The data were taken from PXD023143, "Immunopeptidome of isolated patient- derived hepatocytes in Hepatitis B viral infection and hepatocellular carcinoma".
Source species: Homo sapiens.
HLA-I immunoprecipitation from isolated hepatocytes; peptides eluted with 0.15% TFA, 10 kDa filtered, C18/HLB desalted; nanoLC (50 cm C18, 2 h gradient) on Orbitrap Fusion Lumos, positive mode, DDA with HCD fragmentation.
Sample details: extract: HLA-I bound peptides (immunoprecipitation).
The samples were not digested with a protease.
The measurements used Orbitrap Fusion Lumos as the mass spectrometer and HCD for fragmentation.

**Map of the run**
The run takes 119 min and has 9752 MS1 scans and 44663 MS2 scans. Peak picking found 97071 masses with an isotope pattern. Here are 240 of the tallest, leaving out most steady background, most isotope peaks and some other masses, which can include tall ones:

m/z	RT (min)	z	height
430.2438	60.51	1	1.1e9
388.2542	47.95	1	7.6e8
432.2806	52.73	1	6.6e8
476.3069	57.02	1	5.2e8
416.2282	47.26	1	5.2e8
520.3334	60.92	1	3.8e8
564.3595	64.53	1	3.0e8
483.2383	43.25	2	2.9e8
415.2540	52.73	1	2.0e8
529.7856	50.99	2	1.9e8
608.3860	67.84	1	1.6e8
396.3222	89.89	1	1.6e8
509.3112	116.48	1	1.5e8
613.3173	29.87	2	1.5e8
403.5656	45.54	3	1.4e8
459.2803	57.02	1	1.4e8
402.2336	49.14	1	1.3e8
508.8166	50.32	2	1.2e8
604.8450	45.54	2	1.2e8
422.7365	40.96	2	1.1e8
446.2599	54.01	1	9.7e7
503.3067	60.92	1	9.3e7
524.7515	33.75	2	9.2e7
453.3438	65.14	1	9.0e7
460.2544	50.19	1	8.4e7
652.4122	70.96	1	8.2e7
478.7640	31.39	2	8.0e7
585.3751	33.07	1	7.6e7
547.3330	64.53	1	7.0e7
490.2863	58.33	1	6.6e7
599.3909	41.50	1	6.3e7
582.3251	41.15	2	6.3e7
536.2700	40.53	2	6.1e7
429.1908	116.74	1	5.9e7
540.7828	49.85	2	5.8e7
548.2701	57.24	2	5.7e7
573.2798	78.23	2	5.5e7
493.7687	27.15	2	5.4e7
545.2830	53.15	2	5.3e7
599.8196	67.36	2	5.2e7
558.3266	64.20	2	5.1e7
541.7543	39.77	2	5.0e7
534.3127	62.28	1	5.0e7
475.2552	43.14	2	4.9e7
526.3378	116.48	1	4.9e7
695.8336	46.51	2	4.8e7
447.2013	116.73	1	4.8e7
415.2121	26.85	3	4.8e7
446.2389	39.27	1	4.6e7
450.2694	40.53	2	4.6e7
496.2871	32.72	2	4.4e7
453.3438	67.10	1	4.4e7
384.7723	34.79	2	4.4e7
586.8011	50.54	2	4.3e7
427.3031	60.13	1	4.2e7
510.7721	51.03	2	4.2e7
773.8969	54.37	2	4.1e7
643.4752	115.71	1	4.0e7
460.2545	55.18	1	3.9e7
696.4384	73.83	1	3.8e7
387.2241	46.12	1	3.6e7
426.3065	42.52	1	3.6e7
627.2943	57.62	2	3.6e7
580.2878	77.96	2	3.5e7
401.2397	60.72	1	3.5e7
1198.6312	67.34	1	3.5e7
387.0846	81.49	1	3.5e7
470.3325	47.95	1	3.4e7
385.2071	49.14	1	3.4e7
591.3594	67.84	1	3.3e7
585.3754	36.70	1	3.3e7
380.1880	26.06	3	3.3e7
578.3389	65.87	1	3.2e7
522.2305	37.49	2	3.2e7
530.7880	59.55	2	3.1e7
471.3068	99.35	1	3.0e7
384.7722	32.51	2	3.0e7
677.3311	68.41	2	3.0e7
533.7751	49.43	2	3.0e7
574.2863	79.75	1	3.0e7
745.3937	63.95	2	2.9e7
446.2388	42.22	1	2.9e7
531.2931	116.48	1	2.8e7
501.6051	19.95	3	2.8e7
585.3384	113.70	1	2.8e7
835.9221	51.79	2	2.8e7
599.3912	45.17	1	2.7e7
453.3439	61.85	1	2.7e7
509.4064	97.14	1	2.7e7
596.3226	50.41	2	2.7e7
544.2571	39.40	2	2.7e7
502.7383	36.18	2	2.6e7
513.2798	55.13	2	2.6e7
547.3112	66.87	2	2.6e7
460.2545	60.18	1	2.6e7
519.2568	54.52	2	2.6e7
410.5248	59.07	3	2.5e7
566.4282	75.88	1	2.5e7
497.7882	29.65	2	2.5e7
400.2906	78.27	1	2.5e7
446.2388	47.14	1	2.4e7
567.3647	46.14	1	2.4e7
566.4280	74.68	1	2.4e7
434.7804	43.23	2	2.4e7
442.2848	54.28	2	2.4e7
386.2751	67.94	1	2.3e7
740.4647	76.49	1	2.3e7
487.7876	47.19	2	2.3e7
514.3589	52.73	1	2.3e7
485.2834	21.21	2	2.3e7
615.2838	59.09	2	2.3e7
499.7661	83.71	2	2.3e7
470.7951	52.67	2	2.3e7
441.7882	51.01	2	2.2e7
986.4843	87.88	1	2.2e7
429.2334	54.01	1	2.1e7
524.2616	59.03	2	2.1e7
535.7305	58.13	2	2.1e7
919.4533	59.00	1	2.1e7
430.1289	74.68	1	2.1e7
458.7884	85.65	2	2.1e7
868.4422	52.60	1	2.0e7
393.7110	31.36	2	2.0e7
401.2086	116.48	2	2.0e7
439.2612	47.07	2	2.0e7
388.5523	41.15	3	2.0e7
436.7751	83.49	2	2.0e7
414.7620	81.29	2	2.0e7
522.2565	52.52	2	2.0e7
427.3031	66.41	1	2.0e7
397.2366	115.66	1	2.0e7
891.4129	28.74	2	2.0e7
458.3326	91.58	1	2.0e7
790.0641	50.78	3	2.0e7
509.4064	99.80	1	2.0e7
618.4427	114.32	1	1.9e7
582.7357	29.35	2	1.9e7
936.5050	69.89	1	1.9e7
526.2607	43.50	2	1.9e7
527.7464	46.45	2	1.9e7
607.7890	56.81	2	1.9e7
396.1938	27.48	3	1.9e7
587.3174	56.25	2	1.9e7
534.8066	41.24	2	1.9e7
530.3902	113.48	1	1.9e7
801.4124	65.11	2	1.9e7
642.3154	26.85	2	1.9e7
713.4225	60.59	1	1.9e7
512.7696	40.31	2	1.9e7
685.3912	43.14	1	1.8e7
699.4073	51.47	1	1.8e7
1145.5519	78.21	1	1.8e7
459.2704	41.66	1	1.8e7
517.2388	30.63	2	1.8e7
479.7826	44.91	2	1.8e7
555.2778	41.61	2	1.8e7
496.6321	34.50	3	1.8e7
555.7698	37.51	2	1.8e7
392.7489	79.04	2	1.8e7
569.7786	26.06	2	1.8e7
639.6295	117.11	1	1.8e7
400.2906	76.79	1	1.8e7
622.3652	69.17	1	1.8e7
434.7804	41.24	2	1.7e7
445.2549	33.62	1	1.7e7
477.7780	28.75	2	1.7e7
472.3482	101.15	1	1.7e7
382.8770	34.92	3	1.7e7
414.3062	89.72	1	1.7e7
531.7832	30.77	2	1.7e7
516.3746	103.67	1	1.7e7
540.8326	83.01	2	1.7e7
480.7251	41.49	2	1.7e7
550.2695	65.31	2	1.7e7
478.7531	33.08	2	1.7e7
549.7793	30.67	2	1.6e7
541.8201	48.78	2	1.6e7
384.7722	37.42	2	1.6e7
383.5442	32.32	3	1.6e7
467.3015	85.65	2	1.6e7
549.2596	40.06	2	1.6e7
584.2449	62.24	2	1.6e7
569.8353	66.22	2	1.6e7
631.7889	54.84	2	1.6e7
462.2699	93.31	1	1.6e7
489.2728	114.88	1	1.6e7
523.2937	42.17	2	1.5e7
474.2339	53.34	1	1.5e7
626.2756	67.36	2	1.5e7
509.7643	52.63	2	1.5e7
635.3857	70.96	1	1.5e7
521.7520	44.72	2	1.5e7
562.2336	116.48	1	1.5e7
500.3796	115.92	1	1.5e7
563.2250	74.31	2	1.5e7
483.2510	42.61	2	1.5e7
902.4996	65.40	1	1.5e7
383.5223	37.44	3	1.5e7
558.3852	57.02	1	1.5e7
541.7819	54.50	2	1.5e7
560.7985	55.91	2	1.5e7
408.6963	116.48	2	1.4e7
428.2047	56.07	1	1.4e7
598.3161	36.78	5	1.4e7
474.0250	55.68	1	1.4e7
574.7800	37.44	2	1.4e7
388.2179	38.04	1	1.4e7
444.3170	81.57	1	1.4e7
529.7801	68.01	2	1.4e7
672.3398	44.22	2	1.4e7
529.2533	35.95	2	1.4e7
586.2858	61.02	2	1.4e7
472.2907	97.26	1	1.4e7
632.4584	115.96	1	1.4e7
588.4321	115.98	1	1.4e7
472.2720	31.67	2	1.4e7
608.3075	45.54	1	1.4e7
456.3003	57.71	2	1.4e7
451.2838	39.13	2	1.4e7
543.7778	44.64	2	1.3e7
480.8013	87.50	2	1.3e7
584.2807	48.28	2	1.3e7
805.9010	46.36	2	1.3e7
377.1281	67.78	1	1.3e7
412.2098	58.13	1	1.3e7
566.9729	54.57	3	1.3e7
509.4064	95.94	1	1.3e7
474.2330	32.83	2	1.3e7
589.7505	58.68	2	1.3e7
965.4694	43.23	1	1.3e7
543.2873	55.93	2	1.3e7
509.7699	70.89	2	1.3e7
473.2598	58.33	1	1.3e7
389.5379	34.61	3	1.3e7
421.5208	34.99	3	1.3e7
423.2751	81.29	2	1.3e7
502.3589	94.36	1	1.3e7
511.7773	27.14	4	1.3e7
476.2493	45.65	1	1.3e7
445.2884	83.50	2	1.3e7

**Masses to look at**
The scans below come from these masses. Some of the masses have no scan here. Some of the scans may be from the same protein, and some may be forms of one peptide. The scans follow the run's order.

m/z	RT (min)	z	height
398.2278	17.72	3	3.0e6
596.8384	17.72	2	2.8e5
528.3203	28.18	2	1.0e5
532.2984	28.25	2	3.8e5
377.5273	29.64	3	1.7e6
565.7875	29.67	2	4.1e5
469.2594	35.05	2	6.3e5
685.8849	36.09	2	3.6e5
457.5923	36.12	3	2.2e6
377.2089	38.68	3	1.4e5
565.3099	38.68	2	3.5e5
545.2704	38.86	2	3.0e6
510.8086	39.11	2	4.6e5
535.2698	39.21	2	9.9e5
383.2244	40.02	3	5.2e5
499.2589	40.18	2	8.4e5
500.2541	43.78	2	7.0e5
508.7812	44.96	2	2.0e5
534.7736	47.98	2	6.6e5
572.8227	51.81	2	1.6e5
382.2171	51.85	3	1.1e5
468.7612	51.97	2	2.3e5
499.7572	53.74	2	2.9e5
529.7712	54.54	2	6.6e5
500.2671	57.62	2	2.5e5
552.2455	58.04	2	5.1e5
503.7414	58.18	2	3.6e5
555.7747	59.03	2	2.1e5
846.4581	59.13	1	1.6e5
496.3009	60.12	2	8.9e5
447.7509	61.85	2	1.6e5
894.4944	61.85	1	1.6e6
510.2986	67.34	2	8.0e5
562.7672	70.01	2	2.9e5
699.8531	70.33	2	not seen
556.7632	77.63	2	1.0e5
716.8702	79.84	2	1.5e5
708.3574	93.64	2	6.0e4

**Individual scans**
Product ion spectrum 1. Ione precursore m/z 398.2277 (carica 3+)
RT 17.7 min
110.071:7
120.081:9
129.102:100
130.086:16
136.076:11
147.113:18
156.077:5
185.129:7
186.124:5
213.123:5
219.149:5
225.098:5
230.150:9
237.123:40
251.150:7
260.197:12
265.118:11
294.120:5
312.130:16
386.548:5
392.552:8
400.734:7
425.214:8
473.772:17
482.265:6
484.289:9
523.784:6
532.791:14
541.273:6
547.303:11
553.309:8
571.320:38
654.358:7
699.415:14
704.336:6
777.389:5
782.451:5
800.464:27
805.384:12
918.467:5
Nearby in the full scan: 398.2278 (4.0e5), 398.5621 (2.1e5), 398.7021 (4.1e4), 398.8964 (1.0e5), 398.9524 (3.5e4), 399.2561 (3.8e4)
Putative peptide: KTYTKSSHLK, almost certain
From: Krueppel-like factor 4 (KLF4, O43474) (or a close relative)
Ions assigned:
110.071 imm. H
129.102 y1-H2O
130.086 y1-NH3
136.076 imm. Y
147.113 y1
213.123 b2-NH3
225.098 int(SH)
230.150 b2
237.123 int(TY-CO)
251.150 int(HL)
260.197 y2
265.118 int(TY)
294.120 int(SSH-H2O)
312.130 int(SSH)
392.552 precursor-NH3 3+
400.734 y7 2+
425.214 int(SSHL)
482.265 y8 2+
484.289 y4
523.784 b9 2+
532.791 y9 2+
553.309 y5-H2O
571.320 y5
699.415 y6
782.451 y7-H2O
800.464 y7

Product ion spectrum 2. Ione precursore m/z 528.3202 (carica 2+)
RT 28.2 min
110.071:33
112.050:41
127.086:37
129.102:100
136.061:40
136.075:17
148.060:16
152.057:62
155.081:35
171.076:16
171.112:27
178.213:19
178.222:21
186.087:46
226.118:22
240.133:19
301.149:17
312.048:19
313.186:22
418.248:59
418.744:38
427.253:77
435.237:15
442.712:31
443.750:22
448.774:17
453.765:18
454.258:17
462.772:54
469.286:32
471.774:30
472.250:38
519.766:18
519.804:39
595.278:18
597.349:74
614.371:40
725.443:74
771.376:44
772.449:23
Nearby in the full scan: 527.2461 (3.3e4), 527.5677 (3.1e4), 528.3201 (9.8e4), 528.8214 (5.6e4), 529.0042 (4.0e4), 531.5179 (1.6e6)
Putative peptide: RQALQKQAL, more likely than not
Ions assigned:
313.186 y3-H2O
418.248 b7-H2O 2+
418.744 b7-NH3 2+
427.253 b7 2+
453.765 b8-H2O 2+
454.258 b8-NH3 2+
462.772 b8 2+
469.286 b4
519.804 precursor-NH3 2+
597.349 b5
725.443 b6

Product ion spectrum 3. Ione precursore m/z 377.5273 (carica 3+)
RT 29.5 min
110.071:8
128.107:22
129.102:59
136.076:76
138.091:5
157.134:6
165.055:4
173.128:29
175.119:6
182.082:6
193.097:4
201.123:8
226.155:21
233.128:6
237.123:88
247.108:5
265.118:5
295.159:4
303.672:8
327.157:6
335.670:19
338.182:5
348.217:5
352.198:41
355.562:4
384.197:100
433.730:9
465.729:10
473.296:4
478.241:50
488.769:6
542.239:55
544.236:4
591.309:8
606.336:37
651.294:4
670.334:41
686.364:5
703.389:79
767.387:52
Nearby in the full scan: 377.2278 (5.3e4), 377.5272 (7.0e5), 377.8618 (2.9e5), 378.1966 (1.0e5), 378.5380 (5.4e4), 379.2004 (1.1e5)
Putative peptide: VTYPKGM[Oxidation]YR, almost certain
From: UDP-N-acetylhexosamine pyrophosphorylase-like protein 1 (UAP1L1, Q3KQV9)
Ions assigned:
136.076 imm. Y
173.128 a2
175.119 y1
201.123 b2
226.155 int(PK)
237.123 int(TY-CO)
247.108 int(TY-H2O)
265.118 int(TY)
303.672 y5-CH4SO 2+
327.157 y5-NH3 2+
335.670 y5 2+
338.182 y2
352.198 y6-CH4SO 2+
384.197 y6 2+
433.730 y7-CH4SO 2+
465.729 y7 2+
478.241 y4-CH4SO
542.239 y4
606.336 y5-CH4SO
670.334 y5
703.389 y6-CH4SO
767.387 y6

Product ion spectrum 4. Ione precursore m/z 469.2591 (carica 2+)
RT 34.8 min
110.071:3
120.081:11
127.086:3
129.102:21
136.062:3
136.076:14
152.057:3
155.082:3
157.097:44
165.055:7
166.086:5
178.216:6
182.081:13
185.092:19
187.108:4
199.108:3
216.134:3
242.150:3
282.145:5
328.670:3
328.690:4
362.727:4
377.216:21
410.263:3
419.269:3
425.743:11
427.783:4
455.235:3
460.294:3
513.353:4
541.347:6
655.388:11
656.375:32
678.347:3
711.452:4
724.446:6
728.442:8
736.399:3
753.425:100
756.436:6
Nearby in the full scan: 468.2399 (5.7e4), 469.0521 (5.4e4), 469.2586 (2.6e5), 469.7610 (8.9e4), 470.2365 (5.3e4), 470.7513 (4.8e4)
Putative peptide: VSRVVNTY, highly likely
From: MAP3K12-binding inhibitory protein 1 (MBIP, Q9NS73)
Ions assigned:
136.076 imm. Y
182.081 y1
187.108 b2
513.353 a5
541.347 b5
655.388 b6
728.442 a7
756.436 b7

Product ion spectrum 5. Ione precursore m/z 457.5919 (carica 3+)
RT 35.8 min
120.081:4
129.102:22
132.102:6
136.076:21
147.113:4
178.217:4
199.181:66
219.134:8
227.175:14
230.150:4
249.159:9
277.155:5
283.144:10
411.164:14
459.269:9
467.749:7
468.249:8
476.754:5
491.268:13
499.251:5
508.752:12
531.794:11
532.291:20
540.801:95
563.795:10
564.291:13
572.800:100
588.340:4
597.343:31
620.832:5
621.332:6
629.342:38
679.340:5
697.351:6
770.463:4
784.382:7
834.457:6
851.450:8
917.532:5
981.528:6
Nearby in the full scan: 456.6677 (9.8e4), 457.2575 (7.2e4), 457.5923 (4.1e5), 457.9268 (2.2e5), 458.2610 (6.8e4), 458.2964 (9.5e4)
Putative peptide: IIYFARKANM[Oxidation]K, almost certain
From: Vascular cell adhesion protein 1 (VCAM1, P19320)
Ions assigned:
120.081 imm. F
129.102 y1-H2O
136.076 imm. Y
147.113 y1
199.181 a2
227.175 b2
230.150 y2-CH4SO
249.159 int(IY-CO)
277.155 int(IY)
459.269 y8-CH4SO 2+
491.268 y8 2+
540.801 y9-CH4SO 2+
564.291 y9-NH3 2+
572.800 y9 2+
597.343 y10-CH4SO 2+
620.832 y10-NH3 2+
621.332 y10-NH3 2+ isotope
629.342 y10 2+
770.463 y7-CH4SO
834.457 y7
917.532 y8-CH4SO
981.528 y8

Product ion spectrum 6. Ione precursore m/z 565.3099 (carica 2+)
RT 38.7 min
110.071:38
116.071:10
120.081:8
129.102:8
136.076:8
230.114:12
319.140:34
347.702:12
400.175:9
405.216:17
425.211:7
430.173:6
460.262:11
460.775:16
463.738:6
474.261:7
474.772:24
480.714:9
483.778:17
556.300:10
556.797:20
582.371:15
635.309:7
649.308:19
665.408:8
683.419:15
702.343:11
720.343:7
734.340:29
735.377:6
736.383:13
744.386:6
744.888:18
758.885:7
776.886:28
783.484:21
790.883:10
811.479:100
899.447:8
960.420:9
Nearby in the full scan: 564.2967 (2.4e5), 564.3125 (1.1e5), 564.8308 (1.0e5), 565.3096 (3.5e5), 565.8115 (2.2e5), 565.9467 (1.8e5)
Putative peptide: RQALLTQHY, almost certain
From: UDP-N-acetylhexosamine pyrophosphorylase-like protein 1 (UAP1L1, Q3KQV9)
Ions assigned:
110.071 imm. H
136.076 imm. Y
230.114 int(TQ)
319.140 y2
430.173 y3-NH3
474.772 b8 2+
556.300 precursor-H2O 2+
556.797 precursor-NH3 2+
582.371 b5
665.408 b6-H2O
683.419 b6
783.484 a7
811.479 b7

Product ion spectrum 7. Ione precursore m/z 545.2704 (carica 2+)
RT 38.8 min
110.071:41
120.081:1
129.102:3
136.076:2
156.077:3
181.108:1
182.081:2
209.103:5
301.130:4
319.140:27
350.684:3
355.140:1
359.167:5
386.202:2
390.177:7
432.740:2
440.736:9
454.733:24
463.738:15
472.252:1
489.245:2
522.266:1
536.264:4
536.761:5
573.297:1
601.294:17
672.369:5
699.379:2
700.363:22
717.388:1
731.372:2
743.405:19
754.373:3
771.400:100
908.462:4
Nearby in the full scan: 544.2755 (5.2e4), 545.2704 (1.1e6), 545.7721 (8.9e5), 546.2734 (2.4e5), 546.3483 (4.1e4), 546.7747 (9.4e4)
Putative peptide: RSDLEVAHY, almost certain
From: Complement component C8 beta chain (C8B, P07358)
Ions assigned:
110.071 imm. H
136.076 imm. Y
181.108 int(AH-CO)
182.081 y1
209.103 int(AH)
301.130 y2-H2O
319.140 y2
350.684 b6 2+
359.167 b3
386.202 b7 2+
390.177 y3
454.733 b8 2+
472.252 b4
489.245 y4
536.264 precursor-H2O 2+
536.761 precursor-NH3 2+
573.297 a5
601.294 b5
672.369 a6
700.363 b6
731.372 y6
743.405 a7
754.373 b7-NH3
771.400 b7
908.462 b8

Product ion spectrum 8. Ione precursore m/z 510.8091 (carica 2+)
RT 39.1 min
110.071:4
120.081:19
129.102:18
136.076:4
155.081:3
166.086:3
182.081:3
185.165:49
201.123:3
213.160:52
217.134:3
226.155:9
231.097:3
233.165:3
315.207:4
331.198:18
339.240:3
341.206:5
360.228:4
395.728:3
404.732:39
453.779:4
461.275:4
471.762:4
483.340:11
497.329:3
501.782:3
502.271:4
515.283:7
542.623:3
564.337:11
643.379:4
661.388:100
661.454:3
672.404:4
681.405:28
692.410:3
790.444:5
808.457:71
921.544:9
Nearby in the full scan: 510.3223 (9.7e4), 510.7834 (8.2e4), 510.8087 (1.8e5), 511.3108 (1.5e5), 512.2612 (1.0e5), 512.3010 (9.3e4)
Putative peptide: VLFPSTTKK, almost certain
From: DNA-directed RNA polymerase I subunit RPA34 (POLR1G, O15446)
Ions assigned:
120.081 imm. F
129.102 y1-H2O
185.165 a2
213.160 b2
331.198 y6 2+
360.228 b3
395.728 y7-H2O 2+
404.732 y7 2+
461.275 y8 2+
515.283 int(PSTTK)
564.337 y5
643.379 y6-H2O
661.388 y6
790.444 y7-H2O
808.457 y7
921.544 y8

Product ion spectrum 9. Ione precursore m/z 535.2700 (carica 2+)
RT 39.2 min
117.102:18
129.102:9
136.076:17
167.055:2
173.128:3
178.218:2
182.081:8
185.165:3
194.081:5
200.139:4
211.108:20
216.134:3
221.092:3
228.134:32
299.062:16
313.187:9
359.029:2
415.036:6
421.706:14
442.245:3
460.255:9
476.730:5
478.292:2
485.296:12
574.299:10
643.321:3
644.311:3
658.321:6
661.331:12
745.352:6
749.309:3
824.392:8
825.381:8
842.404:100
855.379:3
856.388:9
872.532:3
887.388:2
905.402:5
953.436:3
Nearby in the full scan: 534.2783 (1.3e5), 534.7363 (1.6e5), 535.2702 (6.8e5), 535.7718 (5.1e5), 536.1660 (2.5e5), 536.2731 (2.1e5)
Putative peptide: VQPSKFNSY, almost certain
From: Lysine-specific demethylase 5C (KDM5C, P41229)
Ions assigned:
136.076 imm. Y
182.081 y1
200.139 a2
211.108 b2-NH3
216.134 int(SK)
228.134 b2
313.187 int(PSK)
421.706 y7 2+
460.255 int(PSKF)
476.730 y8-H2O 2+
574.299 int(PSKFN)
658.321 y5
661.331 int(PSKFNS)
745.352 y6
824.392 y7-H2O
825.381 y7-NH3
842.404 y7
953.436 y8-NH3

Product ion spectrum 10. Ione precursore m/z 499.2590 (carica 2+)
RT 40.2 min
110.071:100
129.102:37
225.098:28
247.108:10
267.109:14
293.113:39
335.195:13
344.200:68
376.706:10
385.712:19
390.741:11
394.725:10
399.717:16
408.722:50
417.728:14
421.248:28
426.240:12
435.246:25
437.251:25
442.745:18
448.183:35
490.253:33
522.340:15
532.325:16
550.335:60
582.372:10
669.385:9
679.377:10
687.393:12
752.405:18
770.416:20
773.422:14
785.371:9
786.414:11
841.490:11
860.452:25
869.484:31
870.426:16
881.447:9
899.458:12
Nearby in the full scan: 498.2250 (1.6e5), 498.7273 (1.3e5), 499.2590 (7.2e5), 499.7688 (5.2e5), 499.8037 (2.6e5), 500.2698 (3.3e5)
Putative peptide: HSVLIHEY, almost certain
From: Eukaryotic translation initiation factor 3 subunit F (EIF3F, O00303)
Ions assigned:
110.071 imm. H
225.098 b2
267.109 int(HE)
293.113 y2-H2O
335.195 b6-H2O 2+
344.200 b6 2+
399.717 b7-H2O 2+
408.722 b7 2+
437.251 b4
448.183 y3
490.253 precursor-H2O 2+
522.340 a5
532.325 b5-H2O
550.335 b5
669.385 b6-H2O
687.393 b6
773.422 y6
860.452 y7

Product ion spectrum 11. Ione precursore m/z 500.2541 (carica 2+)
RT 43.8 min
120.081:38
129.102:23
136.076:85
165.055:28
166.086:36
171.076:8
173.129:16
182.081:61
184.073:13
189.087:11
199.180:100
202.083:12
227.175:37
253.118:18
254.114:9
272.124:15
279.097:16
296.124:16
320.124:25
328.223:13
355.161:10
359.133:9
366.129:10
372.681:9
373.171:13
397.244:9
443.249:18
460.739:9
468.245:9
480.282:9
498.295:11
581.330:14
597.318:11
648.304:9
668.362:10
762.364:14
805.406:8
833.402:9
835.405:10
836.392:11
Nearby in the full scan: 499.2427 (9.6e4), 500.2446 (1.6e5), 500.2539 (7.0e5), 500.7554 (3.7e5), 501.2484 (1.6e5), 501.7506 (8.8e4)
Putative peptide: IITSTTSNY, almost certain
From: Pre-mRNA-processing-splicing factor 8 (PRPF8, Q6P2Q9)
Ions assigned:
136.076 imm. Y
171.076 int(TS-H2O)
182.081 y1
184.073 int(SN-H2O)
189.087 int(TS)
199.180 a2
202.083 int(SN)
227.175 b2
279.097 y2-NH3
296.124 y2
328.223 b3
366.129 y3-NH3
397.244 b4-H2O
498.295 b5-H2O

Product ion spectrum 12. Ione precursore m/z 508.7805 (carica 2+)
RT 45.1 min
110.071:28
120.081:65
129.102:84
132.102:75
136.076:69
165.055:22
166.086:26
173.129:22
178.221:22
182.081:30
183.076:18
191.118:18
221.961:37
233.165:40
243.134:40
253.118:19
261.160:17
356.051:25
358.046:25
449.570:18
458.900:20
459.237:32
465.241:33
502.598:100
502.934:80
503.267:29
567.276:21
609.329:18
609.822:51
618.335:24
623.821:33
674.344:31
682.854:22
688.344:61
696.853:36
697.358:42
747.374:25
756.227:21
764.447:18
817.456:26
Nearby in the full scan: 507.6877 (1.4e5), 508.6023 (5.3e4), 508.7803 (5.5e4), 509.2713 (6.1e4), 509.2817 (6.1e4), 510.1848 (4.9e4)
Putative peptide: AQSHVKISF, highly likely
From: GDP-mannose 4,6 dehydratase (GMDS, O60547)
Ions assigned:
110.071 imm. H
120.081 imm. F
166.086 y1
183.076 b2-NH3
253.118 y2
764.447 b7
817.456 y7

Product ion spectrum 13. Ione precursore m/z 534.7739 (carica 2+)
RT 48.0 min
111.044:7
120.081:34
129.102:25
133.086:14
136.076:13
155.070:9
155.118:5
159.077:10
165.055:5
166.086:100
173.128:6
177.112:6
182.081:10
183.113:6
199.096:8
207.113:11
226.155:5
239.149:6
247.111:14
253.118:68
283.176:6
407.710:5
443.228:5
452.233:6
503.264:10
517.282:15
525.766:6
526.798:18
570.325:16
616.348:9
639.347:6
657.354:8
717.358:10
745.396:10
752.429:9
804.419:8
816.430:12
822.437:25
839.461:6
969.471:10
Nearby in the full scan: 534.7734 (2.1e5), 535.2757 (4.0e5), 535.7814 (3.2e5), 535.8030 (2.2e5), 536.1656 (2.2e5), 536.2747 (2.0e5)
Putative peptide: VM[Oxidation]KQLEASF, almost certain
From: Rho family-interacting cell polarization regulator 2 (RIPOR2, Q9Y4F9)
Ions assigned:
120.081 imm. F
159.077 int(AS)
166.086 y1
183.113 b2-CH4SO
247.111 b2
253.118 y2
443.228 b8-H2O 2+
452.233 b8 2+
503.264 b4
517.282 int(M[Oxidation]KQL)
525.766 precursor-H2O 2+
616.348 b5
745.396 b6
752.429 b7-CH4SO
804.419 y7-H2O
816.430 b7
822.437 y7
839.461 b8-CH4SO
969.471 y8

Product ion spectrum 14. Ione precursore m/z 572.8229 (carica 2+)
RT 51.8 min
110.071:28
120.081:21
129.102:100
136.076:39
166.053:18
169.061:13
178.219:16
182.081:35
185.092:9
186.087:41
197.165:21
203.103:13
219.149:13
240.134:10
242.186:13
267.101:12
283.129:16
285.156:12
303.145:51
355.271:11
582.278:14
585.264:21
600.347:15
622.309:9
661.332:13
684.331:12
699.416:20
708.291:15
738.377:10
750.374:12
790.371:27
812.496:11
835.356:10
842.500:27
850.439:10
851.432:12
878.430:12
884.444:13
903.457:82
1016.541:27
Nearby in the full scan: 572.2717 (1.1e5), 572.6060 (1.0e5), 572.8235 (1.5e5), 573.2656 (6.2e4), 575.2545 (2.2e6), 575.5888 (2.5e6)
Putative peptide: KIIETTGVHF, almost certain
From: WASH complex subunit 4 (WASHC4, Q2M389)
Ions assigned:
110.071 imm. H
120.081 imm. F
242.186 b2
303.145 y2
355.271 b3
661.332 y6
790.371 y7
842.500 b8
903.457 y8
1016.541 y9

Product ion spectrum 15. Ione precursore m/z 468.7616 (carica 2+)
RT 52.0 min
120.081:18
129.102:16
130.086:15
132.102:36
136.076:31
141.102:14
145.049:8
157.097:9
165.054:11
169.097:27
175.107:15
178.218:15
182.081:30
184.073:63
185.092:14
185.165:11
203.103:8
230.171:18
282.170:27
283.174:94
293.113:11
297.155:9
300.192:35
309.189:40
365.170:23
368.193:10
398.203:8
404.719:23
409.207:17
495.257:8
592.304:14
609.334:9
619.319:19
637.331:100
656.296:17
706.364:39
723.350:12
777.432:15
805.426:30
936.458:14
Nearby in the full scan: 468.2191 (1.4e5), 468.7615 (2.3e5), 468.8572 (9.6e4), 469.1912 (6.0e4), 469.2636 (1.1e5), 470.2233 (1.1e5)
Putative peptide: APAQTPAPAL, more likely than not
From: Eukaryotic translation initiation factor 3 subunit F (EIF3F, O00303), if the peptide is right
Ions assigned:
132.102 y1
141.102 a2
169.097 b2
297.155 int(PAQ)
300.192 y3
368.193 b4
398.203 int(PAQT)
495.257 int(PAQTP)
609.334 a7
619.319 b7-H2O
637.331 b7
805.426 b9

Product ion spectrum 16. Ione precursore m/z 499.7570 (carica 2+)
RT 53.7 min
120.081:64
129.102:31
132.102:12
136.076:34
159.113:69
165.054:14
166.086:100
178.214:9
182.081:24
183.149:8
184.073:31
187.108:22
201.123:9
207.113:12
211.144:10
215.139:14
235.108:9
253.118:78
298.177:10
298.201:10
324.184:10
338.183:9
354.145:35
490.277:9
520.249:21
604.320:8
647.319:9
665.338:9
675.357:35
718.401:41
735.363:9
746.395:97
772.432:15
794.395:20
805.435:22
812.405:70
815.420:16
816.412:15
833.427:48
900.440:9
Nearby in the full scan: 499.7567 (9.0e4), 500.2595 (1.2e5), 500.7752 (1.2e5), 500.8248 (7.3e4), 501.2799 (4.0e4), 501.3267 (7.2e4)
Putative peptide: SVFRNAASF, almost certain
From: Perilipin-2 (PLIN2, Q99541)
Ions assigned:
120.081 imm. F
159.113 a2
166.086 y1
187.108 b2
235.108 y2-H2O
253.118 y2
338.183 b6 2+
490.277 b4
604.320 b5
665.338 y6
675.357 b6
718.401 a7
746.395 b7
794.395 y7-H2O
805.435 a8
812.405 y7
815.420 b8-H2O
833.427 b8

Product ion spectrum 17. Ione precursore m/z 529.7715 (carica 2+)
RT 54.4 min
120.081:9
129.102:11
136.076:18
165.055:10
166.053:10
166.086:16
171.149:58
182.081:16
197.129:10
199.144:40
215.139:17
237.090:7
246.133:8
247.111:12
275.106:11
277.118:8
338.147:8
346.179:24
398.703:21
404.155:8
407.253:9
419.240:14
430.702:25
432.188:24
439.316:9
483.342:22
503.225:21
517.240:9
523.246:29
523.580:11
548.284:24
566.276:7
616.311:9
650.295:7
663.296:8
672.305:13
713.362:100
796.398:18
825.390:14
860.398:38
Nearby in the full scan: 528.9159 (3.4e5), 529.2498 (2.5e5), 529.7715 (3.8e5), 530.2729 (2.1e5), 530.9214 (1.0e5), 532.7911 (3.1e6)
Putative peptide: VVM[Oxidation]PIAHEF, almost certain
From: Histone deacetylase 5 (HDAC5, Q9UQL6)
Ions assigned:
120.081 imm. F
166.086 y1
171.149 a2
199.144 b2
247.111 int(VM[Oxidation])
277.118 y2-H2O
338.147 int(AHE)
346.179 b3
398.703 y7-CH4SO 2+
419.240 int(PIAH)
430.702 y7 2+
432.188 y3
503.225 y4
548.284 int(PIAHE)
616.311 y5
713.362 y6
796.398 y7-CH4SO
860.398 y7

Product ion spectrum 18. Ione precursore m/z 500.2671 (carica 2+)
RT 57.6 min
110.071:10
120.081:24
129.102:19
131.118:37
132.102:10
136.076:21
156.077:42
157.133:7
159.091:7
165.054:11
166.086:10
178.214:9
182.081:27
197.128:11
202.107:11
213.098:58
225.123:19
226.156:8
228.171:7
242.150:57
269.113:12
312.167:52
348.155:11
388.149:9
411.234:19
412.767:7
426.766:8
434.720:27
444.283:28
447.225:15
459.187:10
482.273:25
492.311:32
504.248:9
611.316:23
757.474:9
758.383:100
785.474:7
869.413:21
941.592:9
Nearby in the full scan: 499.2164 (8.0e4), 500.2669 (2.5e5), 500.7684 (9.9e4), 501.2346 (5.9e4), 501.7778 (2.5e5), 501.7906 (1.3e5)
Putative peptide: IQFEAVVGH, almost certain
From: 17-beta-hydroxysteroid dehydrogenase 13 (HSD17B13, Q7Z5P4)
Ions assigned:
110.071 imm. H
120.081 imm. F
156.077 y1
213.098 y2
225.123 b2-NH3
242.150 b2
312.167 y3
348.155 int(FEA)
411.234 y4
434.720 y8-H2O 2+
447.225 int(FEAV)
482.273 y5
611.316 y6
758.383 y7
869.413 y8-NH3

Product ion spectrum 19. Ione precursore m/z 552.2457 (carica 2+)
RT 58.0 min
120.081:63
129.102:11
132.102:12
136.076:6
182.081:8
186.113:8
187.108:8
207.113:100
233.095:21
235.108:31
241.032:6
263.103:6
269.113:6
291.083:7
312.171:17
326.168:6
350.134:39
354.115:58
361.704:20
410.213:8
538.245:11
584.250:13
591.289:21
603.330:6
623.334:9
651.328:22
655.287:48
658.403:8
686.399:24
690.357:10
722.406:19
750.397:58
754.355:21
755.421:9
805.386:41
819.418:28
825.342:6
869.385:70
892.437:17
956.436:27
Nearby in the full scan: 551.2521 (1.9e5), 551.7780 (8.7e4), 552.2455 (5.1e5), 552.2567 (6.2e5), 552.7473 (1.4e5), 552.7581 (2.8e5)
Putative peptide: SFDVADRM[Oxidation]F, almost certain
From: WD repeat- and FYVE domain-containing protein 4 (WDFY4, Q6ZS81)
Ions assigned:
120.081 imm. F
207.113 a2
235.108 b2
263.103 int(FD)
350.134 b3
584.250 y4
591.289 y5-CH4SO
655.287 y5
690.357 y6-CH4SO
754.355 y6
805.386 y7-CH4SO
869.385 y7

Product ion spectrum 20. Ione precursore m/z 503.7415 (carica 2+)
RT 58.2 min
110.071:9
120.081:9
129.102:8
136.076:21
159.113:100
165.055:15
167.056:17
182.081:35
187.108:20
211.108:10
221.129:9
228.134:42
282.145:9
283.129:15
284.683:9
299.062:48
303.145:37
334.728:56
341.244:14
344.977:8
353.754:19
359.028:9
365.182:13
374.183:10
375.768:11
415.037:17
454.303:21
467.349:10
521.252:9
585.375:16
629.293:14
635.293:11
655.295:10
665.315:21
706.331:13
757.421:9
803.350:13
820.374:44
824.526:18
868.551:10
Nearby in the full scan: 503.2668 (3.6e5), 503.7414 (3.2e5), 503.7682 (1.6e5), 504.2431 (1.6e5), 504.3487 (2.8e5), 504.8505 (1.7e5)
Putative peptide: SVNANFAHF, almost certain
From: Arf-GAP domain and FG repeat-containing protein 1 (AGFG1, P52594)
Ions assigned:
110.071 imm. H
120.081 imm. F
159.113 a2
187.108 b2
303.145 y2
374.183 y3
521.252 y4
635.293 y5
706.331 y6
803.350 y7-NH3
820.374 y7

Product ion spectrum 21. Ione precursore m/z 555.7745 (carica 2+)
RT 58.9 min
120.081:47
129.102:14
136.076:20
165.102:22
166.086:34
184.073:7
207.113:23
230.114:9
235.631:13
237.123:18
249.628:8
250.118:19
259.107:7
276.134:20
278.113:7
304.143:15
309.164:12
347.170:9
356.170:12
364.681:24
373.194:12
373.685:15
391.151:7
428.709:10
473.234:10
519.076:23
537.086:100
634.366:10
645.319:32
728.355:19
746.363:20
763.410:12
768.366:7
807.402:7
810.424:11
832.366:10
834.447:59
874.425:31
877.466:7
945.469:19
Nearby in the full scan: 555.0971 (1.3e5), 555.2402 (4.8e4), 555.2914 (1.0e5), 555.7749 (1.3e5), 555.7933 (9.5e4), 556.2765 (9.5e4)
Putative peptide: RM[Oxidation]PPFTQAF, almost certain
From: WD repeat- and FYVE domain-containing protein 4 (WDFY4, Q6ZS81)
Ions assigned:
120.081 imm. F
166.086 y1
230.114 int(TQ)
237.123 y2
249.628 b4 2+
304.143 b2
364.681 b6-H2O 2+
373.685 b6 2+
428.709 b7-H2O 2+
473.234 b8 2+
645.319 b5
728.355 b6-H2O
746.363 b6
807.402 y7
810.424 b7-CH4SO
874.425 b7
945.469 b8
Further peaks fit a co-eluting peptide: FQAELRQAF [z=2] - b2 276.134, b3 347.170, y5 634.366, y6 763.410, y7 834.447

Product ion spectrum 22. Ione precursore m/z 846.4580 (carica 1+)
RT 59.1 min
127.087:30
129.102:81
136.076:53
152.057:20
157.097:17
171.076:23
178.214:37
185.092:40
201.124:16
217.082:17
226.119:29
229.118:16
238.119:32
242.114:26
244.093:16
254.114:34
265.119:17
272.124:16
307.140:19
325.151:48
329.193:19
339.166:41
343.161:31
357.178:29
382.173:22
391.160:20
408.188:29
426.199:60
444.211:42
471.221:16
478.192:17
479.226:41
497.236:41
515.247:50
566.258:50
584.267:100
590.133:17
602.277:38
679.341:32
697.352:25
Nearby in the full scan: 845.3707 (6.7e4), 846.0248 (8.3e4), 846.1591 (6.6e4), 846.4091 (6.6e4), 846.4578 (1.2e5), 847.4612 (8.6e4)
Putative peptide: SPSATASIL, highly likely
From: Ubiquilin-4 (UBQLN4, Q9NRR5)
Ions assigned:
157.097 a2
185.092 b2
272.124 b3
325.151 b4-H2O
343.161 b4
357.178 int(PSAT)
426.199 b5-H2O
444.211 b5
497.236 b6-H2O
515.247 b6
584.267 b7-H2O
602.277 b7
697.352 b8-H2O

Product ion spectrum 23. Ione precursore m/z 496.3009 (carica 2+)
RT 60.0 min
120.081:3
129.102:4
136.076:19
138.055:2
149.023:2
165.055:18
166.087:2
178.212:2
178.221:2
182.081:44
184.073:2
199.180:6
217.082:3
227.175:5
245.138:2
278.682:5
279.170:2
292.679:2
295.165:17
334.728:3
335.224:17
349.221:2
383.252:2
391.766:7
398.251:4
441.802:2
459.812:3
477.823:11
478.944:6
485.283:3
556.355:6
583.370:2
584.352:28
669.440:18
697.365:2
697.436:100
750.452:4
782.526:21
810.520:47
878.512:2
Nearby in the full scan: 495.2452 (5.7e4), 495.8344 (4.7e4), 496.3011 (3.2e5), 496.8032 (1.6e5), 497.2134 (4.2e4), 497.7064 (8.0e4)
Putative peptide: LQRSVLLY, almost certain
From: Beta-glucuronidase (GUSB, P08236)
Ions assigned:
136.076 imm. Y
182.081 y1
199.180 int(LL-CO)
227.175 int(LL)
292.679 b5 2+
295.165 y2
349.221 b6 2+
398.251 b3
485.283 b4
556.355 a5
584.352 b5
669.440 a6
697.436 b6
750.452 y6
782.526 a7
810.520 b7
878.512 y7

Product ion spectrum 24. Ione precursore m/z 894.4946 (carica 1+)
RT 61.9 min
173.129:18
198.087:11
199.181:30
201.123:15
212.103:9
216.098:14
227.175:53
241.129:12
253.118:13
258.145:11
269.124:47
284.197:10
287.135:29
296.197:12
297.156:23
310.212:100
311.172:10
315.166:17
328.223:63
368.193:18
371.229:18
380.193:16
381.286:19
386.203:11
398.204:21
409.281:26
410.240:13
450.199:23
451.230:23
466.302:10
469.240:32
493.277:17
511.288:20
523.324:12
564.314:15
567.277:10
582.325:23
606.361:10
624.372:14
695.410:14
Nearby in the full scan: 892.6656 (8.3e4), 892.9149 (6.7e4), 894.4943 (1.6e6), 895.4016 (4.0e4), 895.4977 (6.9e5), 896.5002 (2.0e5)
Putative peptide: ILTVGGTAY, highly likely
From: Cytochrome c oxidase subunit 7A2, mitochondrial (COX7A2, P14406) (or a close relative)
Ions assigned:
198.087 int(GGT-H2O)
199.181 a2
216.098 int(GGT)
227.175 b2
253.118 y2
258.145 int(TVG)
287.135 int(GGTA)
315.166 int(TVGG)
328.223 b3
371.229 int(LTVG)
409.281 b4-H2O
450.199 y5-H2O
466.302 b5-H2O
523.324 b6-H2O
567.277 y6
624.372 b7-H2O
695.410 b8-H2O

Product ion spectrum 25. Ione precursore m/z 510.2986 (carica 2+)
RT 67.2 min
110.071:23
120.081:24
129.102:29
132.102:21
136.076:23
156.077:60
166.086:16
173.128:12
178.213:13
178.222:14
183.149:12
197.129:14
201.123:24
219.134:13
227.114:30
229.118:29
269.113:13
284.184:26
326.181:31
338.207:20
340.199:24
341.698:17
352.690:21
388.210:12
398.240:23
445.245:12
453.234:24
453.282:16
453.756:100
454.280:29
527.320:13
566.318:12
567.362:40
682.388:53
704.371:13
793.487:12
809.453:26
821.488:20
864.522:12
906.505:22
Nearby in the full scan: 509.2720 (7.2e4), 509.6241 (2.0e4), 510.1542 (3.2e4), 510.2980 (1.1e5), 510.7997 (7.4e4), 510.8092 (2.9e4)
Putative peptide: [Gln->pyro-Glu]-QLIDIKVAH, almost certain
From: Pre-mRNA-processing factor 19 (PRPF19, Q9UMS4)
Ions assigned:
110.071 imm. H
156.077 y1
197.129 a2
201.123 int(ID-CO)
227.114 y2
229.118 int(ID)
284.184 y5 2+
326.181 y3
338.207 b3
341.698 y6 2+
398.240 y7 2+
453.234 b4
454.280 y4
566.318 b5
567.362 y5
682.388 y6
793.487 b7
864.522 b8

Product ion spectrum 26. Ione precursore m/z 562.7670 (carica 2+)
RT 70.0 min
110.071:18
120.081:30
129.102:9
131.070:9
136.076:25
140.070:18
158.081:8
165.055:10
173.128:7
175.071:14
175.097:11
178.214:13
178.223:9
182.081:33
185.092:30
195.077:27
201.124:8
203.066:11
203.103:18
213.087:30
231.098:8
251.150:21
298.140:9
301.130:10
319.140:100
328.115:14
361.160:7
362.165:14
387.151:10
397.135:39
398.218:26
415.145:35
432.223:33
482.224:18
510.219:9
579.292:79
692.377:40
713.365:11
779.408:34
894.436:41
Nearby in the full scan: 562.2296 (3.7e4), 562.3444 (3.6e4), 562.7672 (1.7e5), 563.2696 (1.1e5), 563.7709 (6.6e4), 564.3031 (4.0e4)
Putative peptide: ETDSLFLHY, almost certain
From: X-linked retinitis pigmentosa GTPase regulator-interacting protein 1 (RPGRIP1, Q96KN7)
Ions assigned:
110.071 imm. H
120.081 imm. F
136.076 imm. Y
173.128 int(SL-CO)
175.071 int(DS-CO)
182.081 y1
201.124 int(SL)
203.066 int(DS)
203.103 a2
213.087 b2-H2O
231.098 b2
251.150 int(LH)
301.130 y2-H2O
319.140 y2
328.115 b3-H2O
398.218 int(FLH)
415.145 b4-H2O
432.223 y3
579.292 y4
692.377 y5
779.408 y6
894.436 y7

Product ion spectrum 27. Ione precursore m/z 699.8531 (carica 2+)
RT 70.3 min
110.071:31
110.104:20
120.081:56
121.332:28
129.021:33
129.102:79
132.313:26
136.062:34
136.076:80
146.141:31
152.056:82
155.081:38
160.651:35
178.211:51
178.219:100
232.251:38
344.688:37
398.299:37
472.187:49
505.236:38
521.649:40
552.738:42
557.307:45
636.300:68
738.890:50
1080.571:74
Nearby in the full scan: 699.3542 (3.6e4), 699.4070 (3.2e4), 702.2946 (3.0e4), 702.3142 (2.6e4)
Putative peptide: no reliable match

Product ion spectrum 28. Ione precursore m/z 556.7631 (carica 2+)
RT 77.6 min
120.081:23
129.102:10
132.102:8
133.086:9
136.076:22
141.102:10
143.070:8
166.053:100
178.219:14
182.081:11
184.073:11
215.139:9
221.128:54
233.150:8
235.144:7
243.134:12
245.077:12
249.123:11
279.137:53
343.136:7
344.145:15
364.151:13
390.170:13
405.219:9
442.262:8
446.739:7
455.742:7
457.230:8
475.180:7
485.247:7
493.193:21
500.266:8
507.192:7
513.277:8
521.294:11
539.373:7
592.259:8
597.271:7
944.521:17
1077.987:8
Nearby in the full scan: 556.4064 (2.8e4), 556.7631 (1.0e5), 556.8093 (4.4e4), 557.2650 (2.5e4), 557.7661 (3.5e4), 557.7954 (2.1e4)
Putative peptide: TFDEVLELM[Oxidation], almost certain
From: HEAT repeat-containing protein 5B (HEATR5B, Q9P2D3)
Ions assigned:
120.081 imm. F
166.053 y1
215.139 y2-CH4SO
221.128 a2
243.134 int(LE)
245.077 int(DE)
249.123 b2
279.137 y2
344.145 int(DEV)
364.151 b3
390.170 y3-H2O
457.230 int(DEVL)
475.180 b4-H2O
493.193 b4
592.259 b5

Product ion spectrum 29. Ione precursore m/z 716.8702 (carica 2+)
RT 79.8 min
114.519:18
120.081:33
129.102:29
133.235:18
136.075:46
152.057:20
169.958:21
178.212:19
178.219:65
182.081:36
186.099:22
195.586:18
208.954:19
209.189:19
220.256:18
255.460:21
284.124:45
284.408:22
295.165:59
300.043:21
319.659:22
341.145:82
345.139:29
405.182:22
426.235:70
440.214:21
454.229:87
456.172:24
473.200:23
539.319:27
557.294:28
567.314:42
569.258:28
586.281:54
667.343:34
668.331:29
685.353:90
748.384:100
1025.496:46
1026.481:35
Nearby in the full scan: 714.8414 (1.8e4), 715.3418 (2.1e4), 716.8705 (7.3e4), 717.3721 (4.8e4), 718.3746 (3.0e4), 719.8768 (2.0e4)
Putative peptide: QSEQLVPADGILY, almost certain
From: Thymidine phosphorylase (TYMP, P19971)
Ions assigned:
136.075 imm. Y
182.081 y1
284.124 int(PAD)
295.165 y2
341.145 int(PADG)
345.139 b3
454.229 int(PADGI)
456.172 b4-NH3
473.200 b4
567.314 int(PADGIL)
569.258 b5-NH3
586.281 b5
667.343 b6-H2O
668.331 b6-NH3
685.353 b6
748.384 y7
1025.496 b10

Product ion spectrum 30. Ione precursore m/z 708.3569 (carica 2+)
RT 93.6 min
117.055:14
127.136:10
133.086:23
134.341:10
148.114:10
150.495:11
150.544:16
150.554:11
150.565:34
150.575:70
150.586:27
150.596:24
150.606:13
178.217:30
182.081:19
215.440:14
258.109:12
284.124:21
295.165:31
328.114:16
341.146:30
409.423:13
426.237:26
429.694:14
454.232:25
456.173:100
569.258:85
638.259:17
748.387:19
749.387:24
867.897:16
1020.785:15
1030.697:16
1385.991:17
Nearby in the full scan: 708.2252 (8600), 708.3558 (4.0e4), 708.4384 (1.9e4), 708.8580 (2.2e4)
Against scan 29, the neutral mass is about 17.03 Da lighter. The peaks in common include scan 29's y1, y2 and y7. Shifted by that mass: scan 29's b3 to 328.114, b4 to 456.173, b5 to 569.258.
Putative peptide: [Gln->pyro-Glu]-QSEQLVPADGILY, almost certain
From: Thymidine phosphorylase (TYMP, P19971)
Ions assigned:
182.081 y1
284.124 int(PAD)
295.165 y2
328.114 b3
341.146 int(PADG)
454.232 int(PADGI)
456.173 b4
569.258 b5
748.387 y7

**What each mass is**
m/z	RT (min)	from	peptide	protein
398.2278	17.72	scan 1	KTYTKSSHLK	KLF4 (or a close relative)
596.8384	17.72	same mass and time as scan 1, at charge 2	KTYTKSSHLK	KLF4 (or a close relative)
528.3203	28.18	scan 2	RQALQKQAL (uncertain)	-
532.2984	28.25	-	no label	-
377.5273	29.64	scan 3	VTYPKGM[Oxidation]YR	UAP1L1
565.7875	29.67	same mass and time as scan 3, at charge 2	VTYPKGM[Oxidation]YR	UAP1L1
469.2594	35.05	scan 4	VSRVVNTY	MBIP
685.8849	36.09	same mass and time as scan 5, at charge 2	IIYFARKANM[Oxidation]K	VCAM1
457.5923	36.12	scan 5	IIYFARKANM[Oxidation]K	VCAM1
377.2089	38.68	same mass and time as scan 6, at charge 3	RQALLTQHY	UAP1L1
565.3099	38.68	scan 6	RQALLTQHY	UAP1L1
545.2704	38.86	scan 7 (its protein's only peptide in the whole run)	RSDLEVAHY	C8B (rests on one peptide)
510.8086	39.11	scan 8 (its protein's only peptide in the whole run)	VLFPSTTKK	POLR1G (rests on one peptide)
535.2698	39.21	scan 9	VQPSKFNSY	KDM5C
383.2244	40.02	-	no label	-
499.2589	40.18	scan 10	HSVLIHEY	EIF3F
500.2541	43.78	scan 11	IITSTTSNY	PRPF8
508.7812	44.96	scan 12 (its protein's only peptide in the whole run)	AQSHVKISF	GMDS (rests on one peptide)
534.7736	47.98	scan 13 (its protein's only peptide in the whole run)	VM[Oxidation]KQLEASF	RIPOR2 (rests on one peptide)
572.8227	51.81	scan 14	KIIETTGVHF	WASHC4
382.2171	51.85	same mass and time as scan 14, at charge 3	KIIETTGVHF	WASHC4
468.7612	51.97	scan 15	APAQTPAPAL (uncertain)	EIF3F, if the peptide is right
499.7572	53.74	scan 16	SVFRNAASF	PLIN2
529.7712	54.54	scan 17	VVM[Oxidation]PIAHEF	HDAC5
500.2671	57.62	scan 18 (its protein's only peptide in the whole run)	IQFEAVVGH	HSD17B13 (rests on one peptide)
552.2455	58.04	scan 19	SFDVADRM[Oxidation]F	WDFY4
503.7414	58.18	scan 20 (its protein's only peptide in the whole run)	SVNANFAHF	AGFG1 (rests on one peptide)
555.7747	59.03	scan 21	RM[Oxidation]PPFTQAF	WDFY4
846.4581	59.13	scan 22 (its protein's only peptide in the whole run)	SPSATASIL	UBQLN4 (rests on one peptide)
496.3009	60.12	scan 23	LQRSVLLY	GUSB
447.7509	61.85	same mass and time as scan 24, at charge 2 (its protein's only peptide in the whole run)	ILTVGGTAY	COX7A2 (or a close relative) (rests on one peptide)
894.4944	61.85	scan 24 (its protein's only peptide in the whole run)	ILTVGGTAY	COX7A2 (or a close relative) (rests on one peptide)
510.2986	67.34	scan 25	[Gln->pyro-Glu]-QLIDIKVAH	PRPF19
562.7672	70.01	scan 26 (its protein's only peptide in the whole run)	ETDSLFLHY	RPGRIP1 (rests on one peptide)
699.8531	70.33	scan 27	no label	-
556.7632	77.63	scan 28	TFDEVLELM[Oxidation]	HEATR5B
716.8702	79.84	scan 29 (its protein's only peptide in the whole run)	QSEQLVPADGILY	TYMP (rests on one peptide)
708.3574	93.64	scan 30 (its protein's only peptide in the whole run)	[Gln->pyro-Glu]-QSEQLVPADGILY	TYMP (rests on one peptide)

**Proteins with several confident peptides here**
- Scans 3 and 6: 2 peptides of UDP-N-acetylhexosamine pyrophosphorylase-like protein 1 (UAP1L1, Q3KQV9). These scans cover residues 121-129 and 424-432 of its 507 residues.
- Scans 19 and 21: 2 peptides of WD repeat- and FYVE domain-containing protein 4 (WDFY4, Q6ZS81). These scans cover residues 2647-2655 and 2662-2670 of its 3184 residues.